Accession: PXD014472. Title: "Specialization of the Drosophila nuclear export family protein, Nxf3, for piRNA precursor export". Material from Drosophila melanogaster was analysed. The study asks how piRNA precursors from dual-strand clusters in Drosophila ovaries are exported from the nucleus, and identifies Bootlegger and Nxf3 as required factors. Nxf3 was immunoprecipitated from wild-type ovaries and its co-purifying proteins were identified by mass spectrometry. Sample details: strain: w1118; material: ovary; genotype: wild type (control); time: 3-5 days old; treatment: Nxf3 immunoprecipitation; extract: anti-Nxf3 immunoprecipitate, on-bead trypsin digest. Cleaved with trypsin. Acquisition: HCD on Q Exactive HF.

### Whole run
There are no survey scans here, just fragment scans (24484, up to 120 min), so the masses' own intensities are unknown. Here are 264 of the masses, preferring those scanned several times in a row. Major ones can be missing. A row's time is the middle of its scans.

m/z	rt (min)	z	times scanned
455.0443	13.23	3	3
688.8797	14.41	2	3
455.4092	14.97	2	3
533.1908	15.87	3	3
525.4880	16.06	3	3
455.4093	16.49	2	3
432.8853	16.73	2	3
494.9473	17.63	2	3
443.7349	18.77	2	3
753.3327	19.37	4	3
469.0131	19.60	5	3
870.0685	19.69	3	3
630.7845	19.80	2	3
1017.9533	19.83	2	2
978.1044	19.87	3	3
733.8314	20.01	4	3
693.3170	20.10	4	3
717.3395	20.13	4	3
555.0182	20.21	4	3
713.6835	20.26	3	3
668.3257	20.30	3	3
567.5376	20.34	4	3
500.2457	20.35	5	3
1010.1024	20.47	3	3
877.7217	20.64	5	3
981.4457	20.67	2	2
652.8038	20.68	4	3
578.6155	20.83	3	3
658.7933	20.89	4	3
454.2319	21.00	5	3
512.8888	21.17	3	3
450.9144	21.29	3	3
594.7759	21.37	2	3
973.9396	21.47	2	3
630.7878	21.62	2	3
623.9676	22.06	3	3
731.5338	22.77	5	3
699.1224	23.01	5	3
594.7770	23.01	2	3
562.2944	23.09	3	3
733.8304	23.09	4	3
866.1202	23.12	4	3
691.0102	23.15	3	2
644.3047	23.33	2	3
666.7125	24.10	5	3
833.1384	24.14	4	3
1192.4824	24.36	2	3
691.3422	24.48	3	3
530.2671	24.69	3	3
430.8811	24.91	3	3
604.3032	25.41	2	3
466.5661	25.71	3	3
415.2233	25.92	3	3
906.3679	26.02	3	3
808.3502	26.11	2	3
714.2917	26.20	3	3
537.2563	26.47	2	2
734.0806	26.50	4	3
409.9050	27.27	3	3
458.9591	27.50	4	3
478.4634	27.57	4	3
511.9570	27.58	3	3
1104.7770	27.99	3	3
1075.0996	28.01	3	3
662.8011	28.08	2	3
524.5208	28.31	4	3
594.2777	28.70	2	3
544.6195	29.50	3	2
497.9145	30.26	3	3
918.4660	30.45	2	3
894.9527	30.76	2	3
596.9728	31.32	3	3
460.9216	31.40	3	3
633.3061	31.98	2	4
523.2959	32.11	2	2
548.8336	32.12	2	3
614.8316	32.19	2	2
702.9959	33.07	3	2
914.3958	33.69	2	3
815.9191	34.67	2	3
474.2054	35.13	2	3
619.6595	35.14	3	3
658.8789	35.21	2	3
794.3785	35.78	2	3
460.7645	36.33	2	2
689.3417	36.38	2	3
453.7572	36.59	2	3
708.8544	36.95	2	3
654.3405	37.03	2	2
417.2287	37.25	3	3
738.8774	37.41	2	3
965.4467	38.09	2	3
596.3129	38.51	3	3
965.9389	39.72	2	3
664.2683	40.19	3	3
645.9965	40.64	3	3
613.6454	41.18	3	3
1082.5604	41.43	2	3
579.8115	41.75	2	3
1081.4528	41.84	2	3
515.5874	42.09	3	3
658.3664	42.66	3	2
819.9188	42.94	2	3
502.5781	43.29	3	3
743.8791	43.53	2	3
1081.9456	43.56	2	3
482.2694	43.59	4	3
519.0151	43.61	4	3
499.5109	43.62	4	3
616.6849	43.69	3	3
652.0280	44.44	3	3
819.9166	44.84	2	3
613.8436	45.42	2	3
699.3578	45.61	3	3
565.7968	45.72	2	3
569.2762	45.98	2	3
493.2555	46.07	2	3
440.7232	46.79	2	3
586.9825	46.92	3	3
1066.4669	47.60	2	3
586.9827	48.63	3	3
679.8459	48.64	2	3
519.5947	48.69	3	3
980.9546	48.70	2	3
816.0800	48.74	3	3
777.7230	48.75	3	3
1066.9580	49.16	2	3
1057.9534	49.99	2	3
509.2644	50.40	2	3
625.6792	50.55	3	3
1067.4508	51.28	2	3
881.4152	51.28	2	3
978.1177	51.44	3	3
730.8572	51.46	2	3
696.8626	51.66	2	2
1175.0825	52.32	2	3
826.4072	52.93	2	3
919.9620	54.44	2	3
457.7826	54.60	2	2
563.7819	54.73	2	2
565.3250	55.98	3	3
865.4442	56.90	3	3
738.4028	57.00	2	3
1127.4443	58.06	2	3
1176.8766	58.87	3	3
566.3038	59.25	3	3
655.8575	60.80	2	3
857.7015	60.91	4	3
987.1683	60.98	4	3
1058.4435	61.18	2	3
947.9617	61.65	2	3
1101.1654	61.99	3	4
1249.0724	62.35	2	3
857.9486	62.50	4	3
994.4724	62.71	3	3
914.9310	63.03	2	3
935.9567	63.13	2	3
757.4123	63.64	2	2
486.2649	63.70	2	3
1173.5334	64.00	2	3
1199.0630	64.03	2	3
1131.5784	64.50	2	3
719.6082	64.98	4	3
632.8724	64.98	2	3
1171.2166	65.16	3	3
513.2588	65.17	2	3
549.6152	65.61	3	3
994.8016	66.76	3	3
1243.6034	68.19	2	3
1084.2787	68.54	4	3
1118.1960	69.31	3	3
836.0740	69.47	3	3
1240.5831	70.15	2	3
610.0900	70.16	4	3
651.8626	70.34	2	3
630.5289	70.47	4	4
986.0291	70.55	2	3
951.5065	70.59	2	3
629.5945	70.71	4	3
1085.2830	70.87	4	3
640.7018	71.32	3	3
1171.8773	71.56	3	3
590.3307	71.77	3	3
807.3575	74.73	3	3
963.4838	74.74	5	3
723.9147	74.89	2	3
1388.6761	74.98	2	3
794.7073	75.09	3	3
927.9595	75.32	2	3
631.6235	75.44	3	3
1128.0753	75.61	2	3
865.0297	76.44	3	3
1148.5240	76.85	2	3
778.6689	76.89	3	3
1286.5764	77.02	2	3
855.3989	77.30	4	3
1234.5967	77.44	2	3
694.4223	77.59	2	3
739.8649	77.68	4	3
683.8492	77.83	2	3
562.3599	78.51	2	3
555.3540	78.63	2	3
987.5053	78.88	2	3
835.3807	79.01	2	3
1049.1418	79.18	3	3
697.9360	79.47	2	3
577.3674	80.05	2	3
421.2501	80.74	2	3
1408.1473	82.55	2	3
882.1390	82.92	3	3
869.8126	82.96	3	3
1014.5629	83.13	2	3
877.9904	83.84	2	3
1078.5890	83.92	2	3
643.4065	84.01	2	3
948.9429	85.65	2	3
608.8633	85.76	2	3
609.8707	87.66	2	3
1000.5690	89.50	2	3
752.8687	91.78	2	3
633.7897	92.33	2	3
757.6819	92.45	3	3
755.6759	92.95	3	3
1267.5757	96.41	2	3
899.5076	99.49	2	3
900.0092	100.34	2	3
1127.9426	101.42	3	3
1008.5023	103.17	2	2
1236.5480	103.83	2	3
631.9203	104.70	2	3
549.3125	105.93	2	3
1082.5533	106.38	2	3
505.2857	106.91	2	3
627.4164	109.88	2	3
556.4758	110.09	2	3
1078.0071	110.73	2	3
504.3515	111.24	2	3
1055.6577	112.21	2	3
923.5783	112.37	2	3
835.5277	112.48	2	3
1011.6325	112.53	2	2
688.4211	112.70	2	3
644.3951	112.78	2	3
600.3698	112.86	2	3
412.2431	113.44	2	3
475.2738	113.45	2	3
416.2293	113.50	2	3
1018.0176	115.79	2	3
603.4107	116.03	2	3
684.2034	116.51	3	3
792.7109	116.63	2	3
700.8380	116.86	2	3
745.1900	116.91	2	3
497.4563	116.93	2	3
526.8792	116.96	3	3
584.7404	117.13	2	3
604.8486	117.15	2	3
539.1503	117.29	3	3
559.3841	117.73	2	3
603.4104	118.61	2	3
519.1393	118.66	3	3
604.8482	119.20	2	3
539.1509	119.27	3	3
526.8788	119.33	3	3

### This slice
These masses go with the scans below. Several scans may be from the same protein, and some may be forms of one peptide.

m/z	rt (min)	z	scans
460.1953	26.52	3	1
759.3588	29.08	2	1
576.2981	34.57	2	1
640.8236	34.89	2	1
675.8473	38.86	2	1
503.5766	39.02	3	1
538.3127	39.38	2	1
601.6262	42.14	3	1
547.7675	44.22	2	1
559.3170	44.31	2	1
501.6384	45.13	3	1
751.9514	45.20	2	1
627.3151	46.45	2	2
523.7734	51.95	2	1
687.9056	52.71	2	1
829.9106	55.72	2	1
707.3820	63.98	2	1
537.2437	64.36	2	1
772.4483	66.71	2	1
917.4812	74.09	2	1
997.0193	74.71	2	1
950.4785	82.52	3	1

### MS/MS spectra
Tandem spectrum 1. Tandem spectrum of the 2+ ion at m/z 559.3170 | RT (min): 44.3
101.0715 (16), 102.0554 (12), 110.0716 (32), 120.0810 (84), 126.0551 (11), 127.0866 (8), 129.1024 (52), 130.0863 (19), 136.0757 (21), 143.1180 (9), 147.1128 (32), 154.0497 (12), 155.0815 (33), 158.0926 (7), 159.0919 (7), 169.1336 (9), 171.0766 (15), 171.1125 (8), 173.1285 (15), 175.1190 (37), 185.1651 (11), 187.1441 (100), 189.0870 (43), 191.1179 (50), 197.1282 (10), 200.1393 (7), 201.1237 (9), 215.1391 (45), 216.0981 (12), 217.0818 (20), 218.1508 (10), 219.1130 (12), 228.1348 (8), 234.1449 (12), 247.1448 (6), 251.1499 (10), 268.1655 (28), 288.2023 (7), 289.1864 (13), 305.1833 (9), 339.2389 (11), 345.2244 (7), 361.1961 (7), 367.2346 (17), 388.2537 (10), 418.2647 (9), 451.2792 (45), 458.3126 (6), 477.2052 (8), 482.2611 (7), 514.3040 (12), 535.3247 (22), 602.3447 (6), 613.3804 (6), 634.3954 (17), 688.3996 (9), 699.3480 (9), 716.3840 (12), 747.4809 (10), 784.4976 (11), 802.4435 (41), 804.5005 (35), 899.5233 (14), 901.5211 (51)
Suggested sequence: SEPGLVFVAAK (confidence 99%)
Protein: Cathepsin D (cathD, Q7K485)
Peak assignments: 120.0810: imm F, 129.1024: y1-H2O+, 451.2792: y9++, 189.0870: a2+, 804.5005: y8+, 147.1128: y1+, 268.1655: y5++, 535.3247: y5+, 217.0818: b2+, 130.0863: y1-NH3+, 634.3954: y6+, 367.2346: internal-PGLV, 289.1864: y3+, 102.0554: imm E, 514.3040: internal-PGLVF, 218.1508: y2+, 388.2537: y4+, 747.4809: y7+, 201.1237: y2-NH3+, 200.1393: y2-H2O+

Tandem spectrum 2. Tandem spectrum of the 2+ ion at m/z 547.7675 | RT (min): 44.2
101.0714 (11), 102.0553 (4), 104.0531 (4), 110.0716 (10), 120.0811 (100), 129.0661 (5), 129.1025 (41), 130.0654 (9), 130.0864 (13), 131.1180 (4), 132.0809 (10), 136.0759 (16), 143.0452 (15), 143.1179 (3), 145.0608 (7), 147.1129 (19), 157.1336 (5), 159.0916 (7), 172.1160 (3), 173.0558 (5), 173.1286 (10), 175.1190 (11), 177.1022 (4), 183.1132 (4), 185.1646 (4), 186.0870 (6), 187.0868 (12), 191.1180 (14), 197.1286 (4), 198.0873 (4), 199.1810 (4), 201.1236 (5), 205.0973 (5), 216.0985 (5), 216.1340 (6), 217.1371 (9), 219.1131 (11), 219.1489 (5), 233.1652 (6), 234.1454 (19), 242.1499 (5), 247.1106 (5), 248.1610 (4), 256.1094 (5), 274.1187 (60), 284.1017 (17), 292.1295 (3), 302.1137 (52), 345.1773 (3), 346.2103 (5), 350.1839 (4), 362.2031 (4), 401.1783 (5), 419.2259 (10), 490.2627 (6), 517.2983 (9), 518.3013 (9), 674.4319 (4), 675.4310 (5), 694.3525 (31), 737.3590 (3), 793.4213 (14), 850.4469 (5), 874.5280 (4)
Suggested sequence: DWVFGAGQSK (confidence 99%)
Protein: Nucleolar GTP-binding protein 2 (Ns2, Q7JXU4)
Peak assignments: 120.0811: imm F, 274.1187: a2+, 302.1137: b2+, 129.1025: y1-H2O+, 694.3525: y7+, 147.1129: y1+, 234.1454: y2+, 284.1017: b2-H2O+, 793.4213: y8+, 130.0864: y1-NH3+, 101.0714: imm Q, 419.2259: y4+, 159.0916: imm W, 216.1340: y2-H2O+, 186.0870: internal-GQ, 490.2627: y5+, 129.0661: internal-GA, 216.0985: internal-QS, 205.0973: internal-FG, 401.1783: b3+, 177.1022: internal-FG-CO, 362.2031: y3+, 198.0873: internal-QS-H2O, 345.1773: y3-NH3+

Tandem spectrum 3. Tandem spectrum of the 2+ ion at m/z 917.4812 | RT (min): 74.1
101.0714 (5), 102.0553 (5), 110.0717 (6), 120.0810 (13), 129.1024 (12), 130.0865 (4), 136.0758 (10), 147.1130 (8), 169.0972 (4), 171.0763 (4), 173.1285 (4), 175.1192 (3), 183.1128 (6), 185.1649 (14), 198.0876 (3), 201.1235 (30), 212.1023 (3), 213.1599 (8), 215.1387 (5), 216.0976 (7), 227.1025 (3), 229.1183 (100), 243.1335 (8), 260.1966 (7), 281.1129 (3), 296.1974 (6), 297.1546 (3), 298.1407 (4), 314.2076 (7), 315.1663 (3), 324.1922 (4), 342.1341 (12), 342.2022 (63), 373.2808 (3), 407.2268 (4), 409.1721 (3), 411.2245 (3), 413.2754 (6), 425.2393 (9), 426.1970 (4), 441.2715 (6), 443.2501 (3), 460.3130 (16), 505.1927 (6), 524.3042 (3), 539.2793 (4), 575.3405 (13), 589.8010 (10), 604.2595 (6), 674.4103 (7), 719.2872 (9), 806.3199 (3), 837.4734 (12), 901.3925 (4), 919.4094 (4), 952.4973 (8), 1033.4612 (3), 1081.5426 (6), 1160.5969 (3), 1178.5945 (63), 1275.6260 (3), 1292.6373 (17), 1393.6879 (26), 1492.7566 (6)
Suggested sequence: VELVTNPEDYVDSLLK (confidence 99%)
Protein: Nucleolar GTP-binding protein 2 (Ns2, Q7JXU4)
Peak assignments: 229.1183: b2+, 342.2022: b3+, 1178.5945: y10+, 201.1235: a2+, 1393.6879: y12+, 1292.6373: y11+, 460.3130: y4+, 185.1649: internal-LV-CO, 575.3405: y5+, 837.4734: y7+, 129.1024: y1-H2O+, 136.0758: imm Y, 589.8010: y10++, 719.2872: internal-PEDYVD, 243.1335: internal-EL, 952.4973: y8+, 213.1599: internal-LV, 147.1130: y1+, 314.2076: a3+, 674.4103: y6+, 260.1966: y2+, 216.0976: internal-TN, 441.2715: b4+, 505.1927: internal-PEDY, 604.2595: internal-PEDYV, 413.2754: a4+, 1492.7566: y13+, 1081.5426: y9+, 215.1387: internal-EL-CO, 102.0553: imm E, 130.0865: y1-NH3+, 324.1922: b3-H2O+, 227.1025: internal-PE, 443.2501: internal-ELVT, 315.1663: internal-VTN, 297.1546: internal-VTN-H2O, 212.1023: internal-NP, 373.2808: y3+, 524.3042: b5-H2O+, 198.0876: internal-TN-H2O

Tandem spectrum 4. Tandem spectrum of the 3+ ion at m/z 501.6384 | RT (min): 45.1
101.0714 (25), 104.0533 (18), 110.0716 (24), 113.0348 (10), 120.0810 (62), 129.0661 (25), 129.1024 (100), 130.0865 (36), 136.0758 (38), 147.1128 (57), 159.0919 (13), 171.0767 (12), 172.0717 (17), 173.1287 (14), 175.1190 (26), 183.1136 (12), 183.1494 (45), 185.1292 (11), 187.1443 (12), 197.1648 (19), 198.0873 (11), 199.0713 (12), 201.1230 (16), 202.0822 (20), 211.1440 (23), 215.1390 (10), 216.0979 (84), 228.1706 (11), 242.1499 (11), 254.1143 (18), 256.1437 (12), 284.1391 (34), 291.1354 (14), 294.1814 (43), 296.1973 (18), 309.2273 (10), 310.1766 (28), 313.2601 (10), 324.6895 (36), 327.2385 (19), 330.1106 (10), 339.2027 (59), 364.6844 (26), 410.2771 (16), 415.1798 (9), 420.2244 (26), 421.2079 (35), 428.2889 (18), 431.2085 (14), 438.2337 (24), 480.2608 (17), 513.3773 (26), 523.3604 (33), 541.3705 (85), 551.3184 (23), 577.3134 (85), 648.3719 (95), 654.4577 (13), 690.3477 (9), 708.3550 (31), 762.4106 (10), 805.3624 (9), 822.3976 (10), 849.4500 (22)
Suggested sequence: KVVTIISNPLQYK (confidence 99%)
Protein: Small ribosomal subunit protein uS13 (RpS18, P41094)
Peak assignments: 129.1024: y1-H2O+, 648.3719: y5+, 541.3705: b5+, 339.2027: internal-PLQ, 147.1128: y1+, 136.0758: imm Y, 324.6895: y5++, 130.0865: y1-NH3+, 421.2079: y3-NH3+, 523.3604: b5-H2O+, 310.1766: y2+, 420.2244: y3-H2O+, 513.3773: a5+, 101.0714: imm Q, 438.2337: y3+, 211.1440: b2-NH3+, 551.3184: y4+, 849.4500: y7+, 327.2385: b3+, 428.2889: b4+, 410.2771: b4-H2O+, 654.4577: b6+, 228.1706: b2+, 309.2273: b3-H2O+, 762.4106: y6+

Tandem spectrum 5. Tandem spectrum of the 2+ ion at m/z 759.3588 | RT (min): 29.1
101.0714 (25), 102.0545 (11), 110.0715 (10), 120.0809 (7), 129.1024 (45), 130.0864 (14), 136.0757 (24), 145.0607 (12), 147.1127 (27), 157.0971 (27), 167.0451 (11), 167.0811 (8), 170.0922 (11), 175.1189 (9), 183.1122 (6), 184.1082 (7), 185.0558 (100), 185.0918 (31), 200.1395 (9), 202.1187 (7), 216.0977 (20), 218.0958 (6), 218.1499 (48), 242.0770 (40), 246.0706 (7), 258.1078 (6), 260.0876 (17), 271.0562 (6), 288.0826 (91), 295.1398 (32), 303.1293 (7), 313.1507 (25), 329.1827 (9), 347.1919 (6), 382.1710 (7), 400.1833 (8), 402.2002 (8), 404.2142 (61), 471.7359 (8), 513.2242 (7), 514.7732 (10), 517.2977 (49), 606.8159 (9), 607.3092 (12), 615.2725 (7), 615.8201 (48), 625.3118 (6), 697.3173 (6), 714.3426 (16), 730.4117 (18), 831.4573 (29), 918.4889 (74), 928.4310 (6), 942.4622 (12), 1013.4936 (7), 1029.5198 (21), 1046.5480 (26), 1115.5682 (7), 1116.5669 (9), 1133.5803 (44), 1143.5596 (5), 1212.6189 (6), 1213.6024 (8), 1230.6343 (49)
Suggested sequence: unassigned

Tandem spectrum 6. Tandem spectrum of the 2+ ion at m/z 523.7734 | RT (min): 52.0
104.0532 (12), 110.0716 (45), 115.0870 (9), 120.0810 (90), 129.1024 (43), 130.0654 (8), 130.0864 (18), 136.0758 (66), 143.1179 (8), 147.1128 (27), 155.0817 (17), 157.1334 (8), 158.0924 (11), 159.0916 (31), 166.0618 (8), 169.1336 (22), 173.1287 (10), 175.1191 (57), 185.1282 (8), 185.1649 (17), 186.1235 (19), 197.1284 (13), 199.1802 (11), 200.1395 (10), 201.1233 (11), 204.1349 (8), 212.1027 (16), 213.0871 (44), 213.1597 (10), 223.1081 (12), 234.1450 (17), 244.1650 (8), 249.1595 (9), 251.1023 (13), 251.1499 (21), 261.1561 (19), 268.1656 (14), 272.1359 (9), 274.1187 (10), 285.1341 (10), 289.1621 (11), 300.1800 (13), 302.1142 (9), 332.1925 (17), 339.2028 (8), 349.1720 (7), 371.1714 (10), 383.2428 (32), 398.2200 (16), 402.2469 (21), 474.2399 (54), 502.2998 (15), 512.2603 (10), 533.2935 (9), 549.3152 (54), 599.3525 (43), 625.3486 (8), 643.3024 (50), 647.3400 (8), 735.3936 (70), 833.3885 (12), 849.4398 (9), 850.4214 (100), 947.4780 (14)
Suggested sequence: VPN[Deamidated]WFLNR (confidence 99%)
Protein: Small ribosomal subunit protein uS13 (RpS18, P41094)
Peak assignments: 850.4214: y6+, 120.0810: imm F, 735.3936: y5+, 175.1191: y1+, 474.2399: y7++, 549.3152: y4+, 213.0871: internal-PN[Deamidated], 159.0916: imm W, 169.1336: a2+, 402.2469: y3+, 947.4780: y7+, 197.1284: b2+, 833.3885: y6-NH3+, 158.0924: y1-NH3+, 289.1621: y2+, 274.1187: internal-N[Deamidated]W-CO, 302.1142: internal-N[Deamidated]W, 272.1359: y2-NH3+

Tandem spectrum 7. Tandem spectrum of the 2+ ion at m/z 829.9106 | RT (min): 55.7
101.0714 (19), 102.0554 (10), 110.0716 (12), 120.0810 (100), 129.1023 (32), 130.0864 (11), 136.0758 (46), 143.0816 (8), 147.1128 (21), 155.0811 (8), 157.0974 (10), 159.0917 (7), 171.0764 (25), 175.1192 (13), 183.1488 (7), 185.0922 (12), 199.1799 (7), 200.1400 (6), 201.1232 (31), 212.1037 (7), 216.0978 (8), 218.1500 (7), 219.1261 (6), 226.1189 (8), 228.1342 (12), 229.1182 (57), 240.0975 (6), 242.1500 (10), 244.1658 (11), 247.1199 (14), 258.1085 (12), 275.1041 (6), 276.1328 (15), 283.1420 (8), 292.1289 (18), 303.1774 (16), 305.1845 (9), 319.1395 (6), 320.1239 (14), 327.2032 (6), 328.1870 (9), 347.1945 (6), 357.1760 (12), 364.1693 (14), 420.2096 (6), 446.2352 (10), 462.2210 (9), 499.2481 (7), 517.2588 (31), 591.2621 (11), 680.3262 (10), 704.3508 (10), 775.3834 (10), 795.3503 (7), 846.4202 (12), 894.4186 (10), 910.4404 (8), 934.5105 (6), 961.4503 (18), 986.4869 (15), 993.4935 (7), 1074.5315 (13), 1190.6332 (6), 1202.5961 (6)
Suggested sequence: VEVEQLDAAIEDAEK (confidence 98%)
Protein: 26S proteasome non-ATPase regulatory subunit 6 (Rpn7, Q9V3G7)
Peak assignments: 229.1182: b2+, 129.1023: y1-H2O+, 201.1232: a2+, 147.1128: y1+, 101.0714: imm Q, 961.4503: y9+, 1074.5315: y10+, 846.4202: y8+, 258.1085: internal-DAA, 357.1760: internal-VEQ, 130.0864: y1-NH3+, 591.2621: y5+, 102.0554: imm E, 775.3834: y7+, 704.3508: y6+, 328.1870: b3+, 462.2210: y4+, 347.1945: y3+, 1202.5961: y11+

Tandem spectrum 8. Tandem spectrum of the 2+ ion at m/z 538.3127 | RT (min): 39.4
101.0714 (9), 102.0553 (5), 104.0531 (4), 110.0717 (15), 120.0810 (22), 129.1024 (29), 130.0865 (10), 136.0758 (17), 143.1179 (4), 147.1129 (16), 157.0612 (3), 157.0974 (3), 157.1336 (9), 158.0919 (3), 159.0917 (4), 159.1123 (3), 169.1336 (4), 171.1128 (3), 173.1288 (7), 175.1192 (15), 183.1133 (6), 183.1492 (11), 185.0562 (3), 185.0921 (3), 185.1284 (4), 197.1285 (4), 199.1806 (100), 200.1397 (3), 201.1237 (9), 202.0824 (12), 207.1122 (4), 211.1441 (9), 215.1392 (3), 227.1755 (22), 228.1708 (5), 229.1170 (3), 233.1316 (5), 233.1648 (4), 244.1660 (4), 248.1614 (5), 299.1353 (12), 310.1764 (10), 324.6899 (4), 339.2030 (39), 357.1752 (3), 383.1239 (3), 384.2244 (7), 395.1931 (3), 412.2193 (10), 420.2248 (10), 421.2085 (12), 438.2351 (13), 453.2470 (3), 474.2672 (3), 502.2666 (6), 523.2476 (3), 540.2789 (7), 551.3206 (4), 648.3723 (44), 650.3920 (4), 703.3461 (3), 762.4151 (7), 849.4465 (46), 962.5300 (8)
Relative to scan 4, the neutral mass is about 427.28 Da lighter. Shared peaks include that scan's y1+, y2+, y3+, y4+, y5+, y5++, y6+ and y7+. Shifted by that mass: that scan's b6+ to 227.1755 (b2+ here).
Suggested sequence: IISNPLQYK (confidence 99%)
Protein: Small ribosomal subunit protein uS13 (RpS18, P41094)
Peak assignments: 199.1806: a2+, 849.4465: y7+, 648.3723: y5+, 339.2030: internal-PLQ, 129.1024: y1-H2O+, 227.1755: b2+, 136.0758: imm Y, 147.1129: y1+, 438.2351: y3+, 421.2085: y3-NH3+, 202.0824: internal-SN, 299.1353: internal-SNP, 183.1492: internal-PL-CO, 412.2193: internal-ISNP, 310.1764: y2+, 420.2248: y3-H2O+, 130.0865: y1-NH3+, 201.1237: internal-IS, 211.1441: internal-PL, 101.0714: imm Q, 962.5300: y8+, 173.1288: internal-IS-CO, 762.4151: y6+, 502.2666: internal-PLQY, 183.1133: internal-IS-H2O, 324.6899: y5++, 551.3206: y4+, 453.2470: internal-NPLQ

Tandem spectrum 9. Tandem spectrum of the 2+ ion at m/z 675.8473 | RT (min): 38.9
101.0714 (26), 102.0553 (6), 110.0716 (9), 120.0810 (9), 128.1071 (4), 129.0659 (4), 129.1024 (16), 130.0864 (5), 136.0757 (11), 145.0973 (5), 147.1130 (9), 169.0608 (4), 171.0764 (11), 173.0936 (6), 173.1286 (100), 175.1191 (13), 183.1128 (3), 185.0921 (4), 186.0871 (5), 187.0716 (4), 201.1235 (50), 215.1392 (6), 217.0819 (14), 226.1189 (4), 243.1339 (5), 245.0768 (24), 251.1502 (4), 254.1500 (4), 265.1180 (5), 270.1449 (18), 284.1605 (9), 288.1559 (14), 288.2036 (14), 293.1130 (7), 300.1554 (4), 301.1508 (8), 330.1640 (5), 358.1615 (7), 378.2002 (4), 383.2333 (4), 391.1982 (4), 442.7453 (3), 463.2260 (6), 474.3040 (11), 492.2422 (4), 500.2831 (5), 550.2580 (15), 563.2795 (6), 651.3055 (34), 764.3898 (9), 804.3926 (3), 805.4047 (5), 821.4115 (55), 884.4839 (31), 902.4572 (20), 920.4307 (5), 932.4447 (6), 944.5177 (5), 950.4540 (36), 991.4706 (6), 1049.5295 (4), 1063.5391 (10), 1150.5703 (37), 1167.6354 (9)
Suggested sequence: TVSLEGLTSSNSR (confidence 99%)
Protein: IP19614p (CG13804-RA, B3DNC1)
Peak assignments: 173.1286: a2+, 821.4115: y8+, 201.1235: b2+, 1150.5703: y11+, 950.4540: y9+, 651.3055: y6+, 270.1449: b3-H2O+, 550.2580: y5+, 288.1559: b3+, 175.1191: y1+, 1063.5391: y10+, 764.3898: y7+, 102.0553: imm E, 932.4447: y9-H2O+, 215.1392: internal-LT, 463.2260: y4+, 243.1339: internal-LE, 330.1640: internal-SLE, 169.0608: internal-EG-H2O, 187.0716: internal-EG, 383.2333: b4-H2O+, 300.1554: internal-LEG, 804.3926: y8-NH3+, 183.1128: b2-H2O+

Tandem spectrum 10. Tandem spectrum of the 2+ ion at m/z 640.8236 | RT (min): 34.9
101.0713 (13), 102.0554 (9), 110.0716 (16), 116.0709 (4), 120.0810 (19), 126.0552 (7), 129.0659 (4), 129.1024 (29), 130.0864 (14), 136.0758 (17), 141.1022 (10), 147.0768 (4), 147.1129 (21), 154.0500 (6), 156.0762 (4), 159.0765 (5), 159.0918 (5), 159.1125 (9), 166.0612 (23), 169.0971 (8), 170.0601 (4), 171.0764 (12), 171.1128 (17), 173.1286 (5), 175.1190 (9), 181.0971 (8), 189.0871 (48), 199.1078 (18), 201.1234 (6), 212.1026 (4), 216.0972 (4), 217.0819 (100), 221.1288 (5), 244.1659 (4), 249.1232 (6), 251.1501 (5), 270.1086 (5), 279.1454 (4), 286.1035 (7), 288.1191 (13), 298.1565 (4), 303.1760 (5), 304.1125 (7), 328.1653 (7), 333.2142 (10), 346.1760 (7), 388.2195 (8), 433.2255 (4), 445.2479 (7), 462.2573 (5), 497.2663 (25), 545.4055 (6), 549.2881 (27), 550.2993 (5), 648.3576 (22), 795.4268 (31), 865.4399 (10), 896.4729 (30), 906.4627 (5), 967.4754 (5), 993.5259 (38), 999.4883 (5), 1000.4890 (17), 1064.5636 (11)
Suggested sequence: SEAPTFVSESVK (confidence 99%)
Protein: Nucleolar GTP-binding protein 2 (Ns2, Q7JXU4)
Peak assignments: 217.0819: b2+, 189.0871: a2+, 993.5259: y9+, 795.4268: y7+, 896.4729: y8+, 129.1024: y1-H2O+, 549.2881: y5+, 497.2663: y9++, 648.3576: y6+, 147.1129: y1+, 120.0810: imm F, 199.1078: internal-PT, 171.1128: internal-PT-CO, 130.0864: y1-NH3+, 288.1191: b3+, 1064.5636: y10+, 141.1022: internal-AP-CO, 333.2142: y3+, 102.0554: imm E, 169.0971: internal-AP, 181.0971: internal-PT-H2O, 328.1653: internal-PTF-H2O, 346.1760: internal-PTF, 304.1125: internal-SES, 445.2479: internal-PTFV, 286.1035: internal-SES-H2O, 249.1232: internal-TF, 270.1086: b3-H2O+, 221.1288: internal-TF-CO, 462.2573: y4+

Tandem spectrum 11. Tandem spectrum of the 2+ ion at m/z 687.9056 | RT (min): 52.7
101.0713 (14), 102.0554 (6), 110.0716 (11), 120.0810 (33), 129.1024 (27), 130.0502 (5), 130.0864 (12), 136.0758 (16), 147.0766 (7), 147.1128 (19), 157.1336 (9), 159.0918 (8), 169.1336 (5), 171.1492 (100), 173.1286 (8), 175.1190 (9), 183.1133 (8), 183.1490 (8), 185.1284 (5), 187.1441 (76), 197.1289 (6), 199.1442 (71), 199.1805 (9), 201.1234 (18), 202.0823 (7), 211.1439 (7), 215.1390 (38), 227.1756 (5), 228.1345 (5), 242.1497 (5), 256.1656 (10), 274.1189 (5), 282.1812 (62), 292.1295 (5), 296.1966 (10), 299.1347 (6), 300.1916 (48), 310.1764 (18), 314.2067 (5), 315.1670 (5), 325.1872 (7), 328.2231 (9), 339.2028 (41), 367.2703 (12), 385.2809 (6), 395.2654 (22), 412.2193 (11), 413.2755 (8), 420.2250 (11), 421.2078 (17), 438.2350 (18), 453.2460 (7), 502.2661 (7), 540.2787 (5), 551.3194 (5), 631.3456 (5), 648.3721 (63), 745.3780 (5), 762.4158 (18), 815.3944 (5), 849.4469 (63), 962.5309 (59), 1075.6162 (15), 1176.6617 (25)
Against scan 4, the neutral mass is about 128.10 Da lighter. Recurring here: scan 4's y1+, y2+, y3+, y4+, y5+, y6+ and y7+. Shifted by that mass: that scan's b3+ to 199.1442 (b2+ here), b4+ to 300.1916 (b3+ here), b5+ to 413.2755 (b4+ here).
Suggested sequence: VVTIISNPLQYK (confidence 99%)
Protein: Small ribosomal subunit protein uS13 (RpS18, P41094)
Peak assignments: 171.1492: a2+, 187.1441: internal-TI-CO, 199.1442: b2+, 648.3721: y5+, 849.4469: y7+, 282.1812: b3-H2O+, 962.5309: y8+, 300.1916: b3+, 339.2028: internal-PLQ, 215.1390: internal-TI, 129.1024: y1-H2O+, 1176.6617: y10+, 395.2654: b4-H2O+, 147.1128: y1+, 762.4158: y6+, 310.1764: y2+, 438.2350: y3+, 201.1234: internal-VT, 421.2078: y3-NH3+, 136.0758: imm Y, 1075.6162: y9+, 101.0713: imm Q, 130.0864: y1-NH3+, 412.2193: internal-ISNP, 420.2250: y3-H2O+, 296.1966: internal-VTI-H2O, 328.2231: internal-TII, 199.1805: internal-II-CO, 183.1490: internal-PL-CO, 413.2755: b4+, 173.1286: internal-VT-CO, 183.1133: internal-VT-H2O, 502.2661: internal-PLQY, 211.1439: internal-PL, 202.0823: internal-SN, 325.1872: internal-NPL, 453.2460: internal-NPLQ, 197.1289: internal-TI-H2O, 299.1347: internal-SNP, 385.2809: a4+, 314.2067: internal-VTI, 631.3456: y5-NH3+, 242.1497: internal-LQ, 292.1295: internal-QY, 227.1756: internal-II, 551.3194: y4+, 315.1670: internal-ISN

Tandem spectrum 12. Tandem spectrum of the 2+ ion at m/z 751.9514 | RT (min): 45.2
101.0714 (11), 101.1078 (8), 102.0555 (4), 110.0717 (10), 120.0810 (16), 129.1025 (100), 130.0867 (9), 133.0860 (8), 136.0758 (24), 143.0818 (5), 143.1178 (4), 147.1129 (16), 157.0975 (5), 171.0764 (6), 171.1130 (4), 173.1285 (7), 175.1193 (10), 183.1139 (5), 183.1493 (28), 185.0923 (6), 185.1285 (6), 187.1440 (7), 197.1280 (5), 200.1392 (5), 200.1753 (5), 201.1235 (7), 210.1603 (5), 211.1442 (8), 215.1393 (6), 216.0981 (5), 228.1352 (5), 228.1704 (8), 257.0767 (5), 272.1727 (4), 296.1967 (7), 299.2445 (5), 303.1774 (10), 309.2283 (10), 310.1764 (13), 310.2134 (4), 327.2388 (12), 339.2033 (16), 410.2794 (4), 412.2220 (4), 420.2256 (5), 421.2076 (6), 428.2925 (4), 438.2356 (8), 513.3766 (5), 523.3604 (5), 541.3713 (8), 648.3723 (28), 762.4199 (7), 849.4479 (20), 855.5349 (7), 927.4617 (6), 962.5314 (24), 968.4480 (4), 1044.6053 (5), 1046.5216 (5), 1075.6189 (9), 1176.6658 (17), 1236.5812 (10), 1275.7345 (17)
Same neutral mass as scan 4, at another charge and at about the same time. Recurring here: that scan's b3+, b5+, y1+, y2+, y3+, y5+, y6+ and y7+.
Suggested sequence: KVVTIISNPLQYK (confidence 99%)
Protein: Small ribosomal subunit protein uS13 (RpS18, P41094)
Peak assignments: 129.1025: y1-H2O+, 648.3723: y5+, 136.0758: imm Y, 962.5314: y8+, 849.4479: y7+, 1176.6658: y10+, 1275.7345: y11+, 147.1129: y1+, 339.2033: internal-PLQ, 310.1764: y2+, 327.2388: b3+, 101.0714: imm Q, 309.2283: b3-H2O+, 1075.6189: y9+, 130.0867: y1-NH3+, 541.3713: b5+, 228.1704: b2+, 211.1442: b2-NH3+, 438.2356: y3+, 101.1078: a1+, 187.1440: internal-TI-CO, 762.4199: y6+, 855.5349: b8+, 201.1235: internal-VT, 173.1285: internal-VT-CO, 421.2076: y3-NH3+, 215.1393: internal-TI, 513.3766: a5+, 420.2256: y3-H2O+, 523.3604: b5-H2O+, 210.1603: b2-H2O+, 200.1753: a2+, 299.2445: a3+, 183.1139: internal-VT-H2O, 197.1280: internal-TI-H2O, 310.2134: b3-NH3+, 410.2794: b4-H2O+, 412.2220: internal-ISNP

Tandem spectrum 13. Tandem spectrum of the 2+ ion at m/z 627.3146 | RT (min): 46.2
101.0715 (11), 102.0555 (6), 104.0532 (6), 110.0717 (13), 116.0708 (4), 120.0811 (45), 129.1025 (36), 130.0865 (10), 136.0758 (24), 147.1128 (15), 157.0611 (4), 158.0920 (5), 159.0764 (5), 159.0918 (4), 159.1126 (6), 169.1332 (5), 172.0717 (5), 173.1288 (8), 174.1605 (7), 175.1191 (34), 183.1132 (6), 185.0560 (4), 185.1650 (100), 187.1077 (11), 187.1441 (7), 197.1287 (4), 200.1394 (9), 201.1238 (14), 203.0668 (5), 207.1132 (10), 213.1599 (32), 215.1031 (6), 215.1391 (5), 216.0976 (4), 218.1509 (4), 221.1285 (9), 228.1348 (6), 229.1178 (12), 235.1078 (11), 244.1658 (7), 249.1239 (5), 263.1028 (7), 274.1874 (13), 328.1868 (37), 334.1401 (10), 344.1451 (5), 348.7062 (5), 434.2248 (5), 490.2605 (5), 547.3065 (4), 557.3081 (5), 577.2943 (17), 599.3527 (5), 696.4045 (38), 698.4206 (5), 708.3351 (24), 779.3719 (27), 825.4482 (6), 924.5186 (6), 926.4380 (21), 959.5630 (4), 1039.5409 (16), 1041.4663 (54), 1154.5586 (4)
Suggested sequence: VIDFAMSSEVR (confidence 99%)
Protein: Puromycin-sensitive aminopeptidase (Psa-RC, E8NH92)
Peak assignments: 185.1650: a2+, 1041.4663: y9+, 120.0811: imm F, 328.1868: b3+, 175.1191: y1+, 213.1599: b2+, 779.3719: y7+, 708.3351: y6+, 926.4380: y8+, 577.2943: y5+, 201.1238: internal-ID-CO, 274.1874: y2+, 229.1178: internal-ID, 235.1078: internal-DF-CO, 334.1401: internal-DFA, 263.1028: internal-DF, 102.0555: imm E, 104.0532: imm M, 490.2605: y4+, 158.0920: y1-NH3+, 1154.5586: y10+

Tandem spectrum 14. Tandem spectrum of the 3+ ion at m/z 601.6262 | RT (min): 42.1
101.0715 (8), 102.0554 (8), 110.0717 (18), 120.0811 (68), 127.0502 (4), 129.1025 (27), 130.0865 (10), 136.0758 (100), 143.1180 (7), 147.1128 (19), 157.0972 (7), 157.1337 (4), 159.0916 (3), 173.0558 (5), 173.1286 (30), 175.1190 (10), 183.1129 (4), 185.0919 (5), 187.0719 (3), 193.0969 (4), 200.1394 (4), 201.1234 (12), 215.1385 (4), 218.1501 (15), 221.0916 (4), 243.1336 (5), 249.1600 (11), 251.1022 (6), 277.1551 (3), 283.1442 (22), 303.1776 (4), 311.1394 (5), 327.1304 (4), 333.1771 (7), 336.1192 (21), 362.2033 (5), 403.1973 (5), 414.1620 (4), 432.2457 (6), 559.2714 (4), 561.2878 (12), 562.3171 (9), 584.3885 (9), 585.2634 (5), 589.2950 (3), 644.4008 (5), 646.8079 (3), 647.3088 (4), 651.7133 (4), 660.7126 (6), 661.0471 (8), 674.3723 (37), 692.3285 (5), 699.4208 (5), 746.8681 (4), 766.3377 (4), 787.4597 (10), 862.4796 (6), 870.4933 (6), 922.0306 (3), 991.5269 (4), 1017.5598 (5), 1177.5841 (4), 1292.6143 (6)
Suggested sequence: FYSIDGEEYDARPIK (confidence 99%)
Protein: IP02589p (CG31873, Q1WW96)
Peak assignments: 136.0758: imm Y, 120.0811: imm F, 173.1286: internal-SI-CO, 129.1025: y1-H2O+, 283.1442: a2+, 147.1128: y1+, 201.1234: internal-SI, 130.0865: y1-NH3+, 584.3885: y5+, 102.0554: imm E, 1292.6143: y11+, 862.4796: y7+, 251.1022: internal-YS, 699.4208: y6+, 173.0558: internal-DG, 311.1394: b2+, 991.5269: y8+, 183.1129: internal-SI-H2O, 746.8681: y13++, 647.3088: y11++ M+1, 1177.5841: y10+, 589.2950: y10++, 646.8079: y11++, 187.0719: internal-GE

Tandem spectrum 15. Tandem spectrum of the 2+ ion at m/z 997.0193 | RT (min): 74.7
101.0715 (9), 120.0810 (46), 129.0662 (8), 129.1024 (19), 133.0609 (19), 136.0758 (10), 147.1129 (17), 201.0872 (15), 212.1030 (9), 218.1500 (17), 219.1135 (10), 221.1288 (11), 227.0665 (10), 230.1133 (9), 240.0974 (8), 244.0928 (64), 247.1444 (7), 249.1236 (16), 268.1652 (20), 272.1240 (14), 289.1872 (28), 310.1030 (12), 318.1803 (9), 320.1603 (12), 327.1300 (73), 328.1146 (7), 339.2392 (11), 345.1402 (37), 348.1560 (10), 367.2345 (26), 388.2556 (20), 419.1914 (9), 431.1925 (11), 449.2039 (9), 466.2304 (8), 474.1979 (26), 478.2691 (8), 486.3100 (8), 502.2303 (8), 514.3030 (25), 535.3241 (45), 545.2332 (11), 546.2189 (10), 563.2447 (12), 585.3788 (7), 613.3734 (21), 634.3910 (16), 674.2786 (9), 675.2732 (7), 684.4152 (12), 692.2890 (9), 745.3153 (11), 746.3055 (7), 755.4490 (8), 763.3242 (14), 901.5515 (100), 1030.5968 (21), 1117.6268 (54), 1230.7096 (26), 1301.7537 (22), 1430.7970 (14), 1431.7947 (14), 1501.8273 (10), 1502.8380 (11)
Relative to scan 1, this peptide measures about 875.40 Da heavier. Shared peaks include scan 1's y1+, y2+, y3+, y4+, y5+ and y6+.
Suggested sequence: DQTFAEALSEPGLVFVAAK (confidence 99%)
Protein: Cathepsin D (cathD, Q7K485)
Peak assignments: 901.5515: y9+, 327.1300: b3-H2O+, 244.0928: b2+, 1117.6268: y11+, 120.0810: imm F, 535.3241: y5+, 345.1402: b3+, 289.1872: y3+, 1230.7096: y12+, 367.2345: internal-PGLV, 474.1979: b4-H2O+, 514.3030: internal-PGLVF, 1301.7537: y13+, 1030.5968: y10+, 613.3734: internal-PGLVFV, 388.2556: y4+, 268.1652: internal-PGL, 129.1024: y1-H2O+, 218.1500: y2+, 147.1129: y1+, 634.3910: y6+, 249.1236: internal-TF, 201.0872: internal-AE, 1431.7947: y14+ M+1, 272.1240: internal-AEA, 763.3242: b7+, 1430.7970: y14+, 320.1603: internal-TFA, 563.2447: b5+, 221.1288: internal-TF-CO, 745.3153: b7-H2O+, 545.2332: b5-H2O+, 1502.8380: y15+ M+1, 348.1560: internal-FAE, 227.0665: b2-NH3+, 219.1135: internal-FA, 1501.8273: y15+, 546.2189: b5-NH3+, 230.1133: internal-QT, 212.1030: internal-QT-H2O, 419.1914: internal-FAEA, 318.1803: internal-FVA, 692.2890: b6+, 449.2039: internal-TFAE, 101.0715: imm Q, 674.2786: b6-H2O+, 746.3055: b7-NH3+, 328.1146: b3-NH3+, 247.1444: internal-VF

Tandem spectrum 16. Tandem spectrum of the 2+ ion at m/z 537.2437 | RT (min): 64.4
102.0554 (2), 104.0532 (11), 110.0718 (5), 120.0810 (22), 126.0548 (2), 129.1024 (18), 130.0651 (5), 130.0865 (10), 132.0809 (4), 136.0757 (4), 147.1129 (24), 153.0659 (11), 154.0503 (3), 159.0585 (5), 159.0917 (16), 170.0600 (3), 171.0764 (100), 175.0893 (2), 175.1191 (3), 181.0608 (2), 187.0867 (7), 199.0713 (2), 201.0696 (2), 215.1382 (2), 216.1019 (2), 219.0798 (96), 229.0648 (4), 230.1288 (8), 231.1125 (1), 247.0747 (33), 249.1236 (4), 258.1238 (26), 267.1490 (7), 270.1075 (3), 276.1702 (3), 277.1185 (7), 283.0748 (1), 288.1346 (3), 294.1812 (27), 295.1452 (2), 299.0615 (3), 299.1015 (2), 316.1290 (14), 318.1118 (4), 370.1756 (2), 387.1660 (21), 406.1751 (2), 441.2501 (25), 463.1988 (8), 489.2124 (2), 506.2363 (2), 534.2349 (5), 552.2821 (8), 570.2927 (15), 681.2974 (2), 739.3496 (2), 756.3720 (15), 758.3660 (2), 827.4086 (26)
Suggested sequence: DMAWEFFK (confidence 99%)
Protein: Puromycin-sensitive aminopeptidase (Psa-RC, E8NH92)
Peak assignments: 219.0798: a2+, 247.0747: b2+, 294.1812: y2+, 258.1238: internal-AW, 827.4086: y6+, 441.2501: y3+, 147.1129: y1+, 120.0810: imm F, 387.1660: internal-AWE, 129.1024: y1-H2O+, 159.0917: imm W, 570.2927: y4+, 756.3720: y5+, 316.1290: internal-WE, 104.0532: imm M, 130.0865: y1-NH3+, 230.1288: internal-AW-CO, 463.1988: internal-WEF, 552.2821: y4-H2O+, 267.1490: internal-FF-CO, 277.1185: internal-EF, 534.2349: internal-AWEF, 249.1236: internal-EF-CO, 229.0648: b2-H2O+, 318.1118: b3+, 276.1702: y2-H2O+, 288.1346: internal-WE-CO, 295.1452: internal-FF, 370.1756: y5-NH3++, 102.0554: imm E, 739.3496: y5-NH3+

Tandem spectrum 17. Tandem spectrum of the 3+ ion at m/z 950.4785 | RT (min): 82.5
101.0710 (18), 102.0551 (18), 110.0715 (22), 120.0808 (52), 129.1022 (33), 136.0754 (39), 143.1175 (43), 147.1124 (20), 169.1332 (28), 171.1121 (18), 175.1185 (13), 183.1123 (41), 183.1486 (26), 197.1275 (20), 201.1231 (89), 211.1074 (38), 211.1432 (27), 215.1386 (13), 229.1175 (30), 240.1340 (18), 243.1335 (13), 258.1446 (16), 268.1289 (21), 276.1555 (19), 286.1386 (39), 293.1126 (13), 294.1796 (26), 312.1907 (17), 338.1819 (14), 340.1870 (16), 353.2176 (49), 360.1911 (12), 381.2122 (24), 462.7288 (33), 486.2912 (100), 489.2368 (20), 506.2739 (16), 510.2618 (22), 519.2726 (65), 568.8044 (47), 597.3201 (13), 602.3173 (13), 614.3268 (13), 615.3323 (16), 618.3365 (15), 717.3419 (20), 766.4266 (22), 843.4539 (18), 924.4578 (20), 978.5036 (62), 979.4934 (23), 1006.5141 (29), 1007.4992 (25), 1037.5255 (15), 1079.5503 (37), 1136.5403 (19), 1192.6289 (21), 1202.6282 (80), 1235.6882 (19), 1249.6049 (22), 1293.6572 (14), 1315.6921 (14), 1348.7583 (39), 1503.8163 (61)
Suggested sequence: EVGIEFMDLYSHLIPVYEVEPLEK (confidence 90%)
Protein: Pre-mRNA-processing-splicing factor 8 (Prp8, A1Z8U0)
Peak assignments: 486.2912: y4+, 201.1231: a2+, 1202.6282: y10+, 120.0808: imm F, 143.1175: internal-GI-CO, 136.0754: imm Y, 286.1386: b3+, 211.1074: b2-H2O+, 1079.5503: y18-NH3++, 129.1022: y1-H2O+, 229.1175: b2+, 1006.5141: y8+, 169.1332: internal-PV-CO, 211.1432: internal-IP, 183.1486: internal-IP-CO, 381.2122: b4-H2O+, 110.0715: imm H, 268.1289: b3-H2O+, 197.1275: internal-PV, 717.3419: internal-PVYEVE, 489.2368: internal-PVYE, 147.1124: y1+, 276.1555: y2+, 171.1121: internal-GI, 102.0551: a1+, 340.1870: internal-EPL, 258.1446: a3+, 615.3323: y5+, 338.1819: internal-SHL, 293.1126: internal-YE, 215.1386: internal-IE-CO, 243.1335: internal-IE, 597.3201: y5-H2O+, 360.1911: internal-PVY

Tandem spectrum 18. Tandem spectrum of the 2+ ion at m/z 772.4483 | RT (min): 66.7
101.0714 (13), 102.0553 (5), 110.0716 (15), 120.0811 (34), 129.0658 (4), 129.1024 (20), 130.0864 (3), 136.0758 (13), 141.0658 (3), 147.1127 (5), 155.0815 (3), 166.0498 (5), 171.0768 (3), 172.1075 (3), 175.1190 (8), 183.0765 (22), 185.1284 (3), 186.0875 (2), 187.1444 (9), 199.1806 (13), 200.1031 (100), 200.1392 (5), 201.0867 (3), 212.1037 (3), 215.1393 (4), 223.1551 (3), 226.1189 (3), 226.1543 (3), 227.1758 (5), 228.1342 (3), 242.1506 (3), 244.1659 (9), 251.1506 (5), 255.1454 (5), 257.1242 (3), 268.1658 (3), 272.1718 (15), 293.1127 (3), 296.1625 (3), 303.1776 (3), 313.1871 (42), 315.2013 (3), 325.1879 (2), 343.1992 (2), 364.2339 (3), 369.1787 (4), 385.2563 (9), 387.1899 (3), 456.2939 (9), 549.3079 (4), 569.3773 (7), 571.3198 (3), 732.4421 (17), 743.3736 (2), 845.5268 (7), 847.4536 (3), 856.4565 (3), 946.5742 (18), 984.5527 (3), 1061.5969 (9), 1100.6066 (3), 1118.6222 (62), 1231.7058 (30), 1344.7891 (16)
Suggested sequence: AQLIGDTIYLALPR (confidence 99%)
Protein: IP19614p (CG13804-RA, B3DNC1)
Peak assignments: 200.1031: b2+, 1118.6222: y10+, 313.1871: b3+, 1231.7058: y11+, 183.0765: b2-NH3+, 946.5742: y8+, 732.4421: y6+, 1344.7891: y12+, 272.1718: y2+, 101.0714: imm Q, 136.0758: imm Y, 199.1806: internal-LI-CO, 187.1444: internal-TI-CO, 385.2563: y3+, 456.2939: y4+, 1061.5969: y9+, 175.1190: y1+, 569.3773: y5+, 845.5268: y7+, 255.1454: y2-NH3+, 227.1758: internal-LI, 215.1393: internal-TI, 296.1625: b3-NH3+, 242.1506: internal-QL, 172.1075: a2+, 1100.6066: y10-H2O+, 387.1899: internal-IGDT, 185.1284: internal-LA

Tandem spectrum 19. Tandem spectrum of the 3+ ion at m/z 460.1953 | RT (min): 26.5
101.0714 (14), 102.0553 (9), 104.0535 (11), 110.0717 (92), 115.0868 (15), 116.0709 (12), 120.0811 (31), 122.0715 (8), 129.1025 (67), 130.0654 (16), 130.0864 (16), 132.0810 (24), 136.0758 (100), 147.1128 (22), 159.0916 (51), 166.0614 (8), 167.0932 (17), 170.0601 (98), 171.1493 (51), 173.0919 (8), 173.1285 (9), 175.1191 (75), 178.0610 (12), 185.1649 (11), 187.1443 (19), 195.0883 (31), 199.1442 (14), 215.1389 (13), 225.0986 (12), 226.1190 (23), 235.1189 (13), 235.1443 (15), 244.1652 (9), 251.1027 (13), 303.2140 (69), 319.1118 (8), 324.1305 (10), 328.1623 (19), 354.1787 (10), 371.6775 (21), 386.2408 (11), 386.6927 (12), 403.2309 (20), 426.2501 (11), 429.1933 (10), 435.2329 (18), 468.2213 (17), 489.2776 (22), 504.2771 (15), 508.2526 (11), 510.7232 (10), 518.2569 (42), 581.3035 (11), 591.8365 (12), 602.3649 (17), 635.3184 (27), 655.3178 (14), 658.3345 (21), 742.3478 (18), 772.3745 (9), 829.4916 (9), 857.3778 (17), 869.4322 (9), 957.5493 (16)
Suggested sequence: WGDYDSHDVER (confidence 99%)
Protein: Pre-mRNA-processing-splicing factor 8 (Prp8, A1Z8U0)
Peak assignments: 136.0758: imm Y, 110.0717: imm H, 175.1191: y1+, 159.0916: imm W, 518.2569: y4+, 371.6775: y6++, 403.2309: y3+, 328.1623: y5++, 742.3478: y6+, 857.3778: y7+, 655.3178: y5+, 429.1933: y7++, 510.7232: y8++, 102.0553: imm E
Apparently also in the isolation window: VVPQQNLLADKR [z=3] - 199.1442: b2+, 303.2140: y2+, 489.2776: y4+, 602.3649: y5+, 829.4916: y7+, 957.5493: y8+

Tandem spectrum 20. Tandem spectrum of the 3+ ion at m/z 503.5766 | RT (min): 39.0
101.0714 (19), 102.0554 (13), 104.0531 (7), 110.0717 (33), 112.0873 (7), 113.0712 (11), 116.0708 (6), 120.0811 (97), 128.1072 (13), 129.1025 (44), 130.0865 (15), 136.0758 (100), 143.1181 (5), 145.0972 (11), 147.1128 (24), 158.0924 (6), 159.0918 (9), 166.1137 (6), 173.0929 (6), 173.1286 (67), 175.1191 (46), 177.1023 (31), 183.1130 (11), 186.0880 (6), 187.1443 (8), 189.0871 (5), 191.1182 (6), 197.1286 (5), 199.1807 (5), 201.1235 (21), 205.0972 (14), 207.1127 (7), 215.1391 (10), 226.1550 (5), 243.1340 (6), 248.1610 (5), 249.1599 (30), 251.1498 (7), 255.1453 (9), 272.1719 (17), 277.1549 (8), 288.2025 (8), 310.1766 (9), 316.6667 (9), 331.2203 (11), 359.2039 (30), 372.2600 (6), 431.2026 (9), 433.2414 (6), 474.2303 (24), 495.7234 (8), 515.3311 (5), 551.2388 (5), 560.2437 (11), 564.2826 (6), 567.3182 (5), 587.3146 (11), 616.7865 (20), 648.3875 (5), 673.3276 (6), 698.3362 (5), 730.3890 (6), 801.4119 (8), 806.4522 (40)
Suggested sequence: YLIEEGGDWDRR (confidence 99%)
Protein: 26S proteasome non-ATPase regulatory subunit 6 (Rpn7, Q9V3G7)
Peak assignments: 136.0758: imm Y, 175.1191: y1+, 249.1599: a2+, 616.7865: y10++, 102.0554: imm E, 331.2203: y2+, 560.2437: y9++, 159.0918: imm W, 431.2026: y7++, 316.6667: y4++, 277.1549: b2+, 495.7234: y8++, 112.0873: imm R-NH3, 673.3276: y11++, 158.0924: y1-NH3+, 166.1137: y2++, 551.2388: y9-H2O++

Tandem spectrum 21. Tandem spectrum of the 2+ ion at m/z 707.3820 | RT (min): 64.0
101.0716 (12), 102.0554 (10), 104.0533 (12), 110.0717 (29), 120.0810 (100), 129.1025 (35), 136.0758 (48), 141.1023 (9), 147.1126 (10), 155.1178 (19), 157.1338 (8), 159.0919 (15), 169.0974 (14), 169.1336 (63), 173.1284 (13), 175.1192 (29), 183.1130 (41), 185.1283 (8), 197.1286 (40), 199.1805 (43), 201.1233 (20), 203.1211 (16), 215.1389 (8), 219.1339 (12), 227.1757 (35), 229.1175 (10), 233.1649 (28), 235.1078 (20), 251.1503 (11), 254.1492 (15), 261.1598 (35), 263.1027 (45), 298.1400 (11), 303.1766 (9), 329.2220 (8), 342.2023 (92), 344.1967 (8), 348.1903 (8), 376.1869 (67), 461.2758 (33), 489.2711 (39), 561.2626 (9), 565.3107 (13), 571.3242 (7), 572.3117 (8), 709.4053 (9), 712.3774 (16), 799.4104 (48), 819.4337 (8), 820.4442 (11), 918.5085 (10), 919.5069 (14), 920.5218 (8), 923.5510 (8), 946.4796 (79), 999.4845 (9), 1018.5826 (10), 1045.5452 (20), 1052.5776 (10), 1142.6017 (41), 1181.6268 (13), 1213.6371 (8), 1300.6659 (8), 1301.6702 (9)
Suggested sequence: ISAPVFSFYLNR (confidence 99%)
Protein: Cathepsin D (cathD, Q7K485)
Peak assignments: 120.0810: imm F, 946.4796: y7+, 136.0758: imm Y, 799.4104: y6+, 1142.6017: y9+, 183.1130: b2-H2O+, 175.1192: y1+, 1045.5452: y8+, 201.1233: b2+, 712.3774: y5+, 254.1492: b3-H2O+, 565.3107: y4+, 173.1284: a2+, 1301.6702: y11+ M+1, 1300.6659: y11+, 1213.6371: y10+, 344.1967: internal-PVF

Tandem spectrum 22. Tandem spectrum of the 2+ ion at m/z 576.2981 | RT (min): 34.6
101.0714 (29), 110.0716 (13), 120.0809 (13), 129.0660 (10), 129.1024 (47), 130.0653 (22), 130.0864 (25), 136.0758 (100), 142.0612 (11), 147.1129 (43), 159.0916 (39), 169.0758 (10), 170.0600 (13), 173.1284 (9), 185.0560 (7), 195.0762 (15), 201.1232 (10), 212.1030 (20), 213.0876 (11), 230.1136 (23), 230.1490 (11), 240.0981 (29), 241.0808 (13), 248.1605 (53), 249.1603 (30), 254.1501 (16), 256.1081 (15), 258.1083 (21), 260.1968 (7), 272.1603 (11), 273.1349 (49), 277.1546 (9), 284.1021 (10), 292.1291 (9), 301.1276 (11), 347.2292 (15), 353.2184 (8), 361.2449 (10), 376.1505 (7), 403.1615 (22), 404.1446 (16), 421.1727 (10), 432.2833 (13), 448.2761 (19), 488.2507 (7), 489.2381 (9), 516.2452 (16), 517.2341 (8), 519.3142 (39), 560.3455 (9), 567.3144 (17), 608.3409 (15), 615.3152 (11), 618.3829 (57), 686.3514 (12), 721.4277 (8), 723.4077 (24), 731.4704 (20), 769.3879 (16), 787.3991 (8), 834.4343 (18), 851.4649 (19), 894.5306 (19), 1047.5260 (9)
Suggested sequence: NWQYQATIK (confidence 99%)
Protein: 26S proteasome non-ATPase regulatory subunit 6 (Rpn7, Q9V3G7)
Peak assignments: 136.0758: imm Y, 273.1349: a2+, 129.1024: y1-H2O+, 147.1129: y1+, 159.0916: imm W, 101.0714: imm Q, 130.0864: y1-NH3+, 723.4077: y6+, 851.4649: y7+, 834.4343: y7-NH3+, 432.2833: y4+, 272.1603: y5-NH3++, 301.1276: b2+, 284.1021: b2-NH3+, 361.2449: y3+, 560.3455: y5+, 260.1968: y2+
Apparently also in the isolation window: QEYIVATVTK [z=2] - 248.1605: y2+, 258.1083: b2+, 347.2292: y3+, 421.1727: b3+, 448.2761: y4+, 519.3142: y5+, 618.3829: y6+, 731.4704: y7+, 894.5306: y8+

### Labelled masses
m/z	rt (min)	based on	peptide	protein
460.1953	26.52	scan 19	WGDYDSHDVER	Prp8
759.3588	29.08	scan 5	unknown	-
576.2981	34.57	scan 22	NWQYQATIK	Rpn7
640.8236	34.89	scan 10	SEAPTFVSESVK	Ns2
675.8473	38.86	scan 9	TVSLEGLTSSNSR	IP19614p (B3DNC1)
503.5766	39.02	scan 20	YLIEEGGDWDRR	Rpn7
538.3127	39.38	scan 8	IISNPLQYK	RpS18
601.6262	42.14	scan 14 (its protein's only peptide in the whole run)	FYSIDGEEYDARPIK	IP02589p (Q1WW96) (rests on one peptide)
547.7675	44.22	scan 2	DWVFGAGQSK	Ns2
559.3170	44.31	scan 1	SEPGLVFVAAK	cathD
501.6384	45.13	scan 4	KVVTIISNPLQYK	RpS18
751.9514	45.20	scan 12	KVVTIISNPLQYK	RpS18
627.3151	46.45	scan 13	VIDFAMSSEVR	Psa-RC
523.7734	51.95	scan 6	VPN[Deamidated]WFLNR	RpS18
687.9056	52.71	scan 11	VVTIISNPLQYK	RpS18
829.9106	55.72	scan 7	VEVEQLDAAIEDAEK	Rpn7
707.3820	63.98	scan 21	ISAPVFSFYLNR	cathD
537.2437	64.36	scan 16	DMAWEFFK	Psa-RC
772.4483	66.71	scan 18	AQLIGDTIYLALPR	IP19614p (B3DNC1)
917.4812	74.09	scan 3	VELVTNPEDYVDSLLK	Ns2
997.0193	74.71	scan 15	DQTFAEALSEPGLVFVAAK	cathD
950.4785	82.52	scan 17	EVGIEFMDLYSHLIPVYEVEPLEK	Prp8

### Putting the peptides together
- Scans 1, 15 and 21: 3 peptides of Cathepsin D (cathD, Q7K485). These scans cover residues 159-177 and 207-218 of its 392 residues.
- Scans 2, 3 and 10: 3 peptides of Nucleolar GTP-binding protein 2 (Ns2, Q7JXU4). These scans cover residues 200-209, 389-404 and 494-505 of its 674 residues.
- Scans 4, 6, 8, 11 and 12: 4 peptides of Small ribosomal subunit protein uS13 (RpS18, P41094). These scans cover residues 66-86 of its 152 residues.
- Scans 7, 20 and 22: 3 peptides of 26S proteasome non-ATPase regulatory subunit 6 (Rpn7, Q9V3G7). These scans cover residues 79-93, 166-177 and 363-371 of its 389 residues.
- Scans 9 and 18: 2 peptides of IP19614p (CG13804-RA, B3DNC1). These scans cover residues 89-102 and 191-203 of its 398 residues.
- Scans 13 and 16: 2 peptides of Puromycin-sensitive aminopeptidase (Psa-RC, E8NH92). These scans cover residues 958-968 and 987-994 of its 1075 residues.
- Scans 17 and 19: 2 peptides of Pre-mRNA-processing-splicing factor 8 (Prp8, A1Z8U0). These scans cover residues 953-976 and 1728-1738 of its 2396 residues.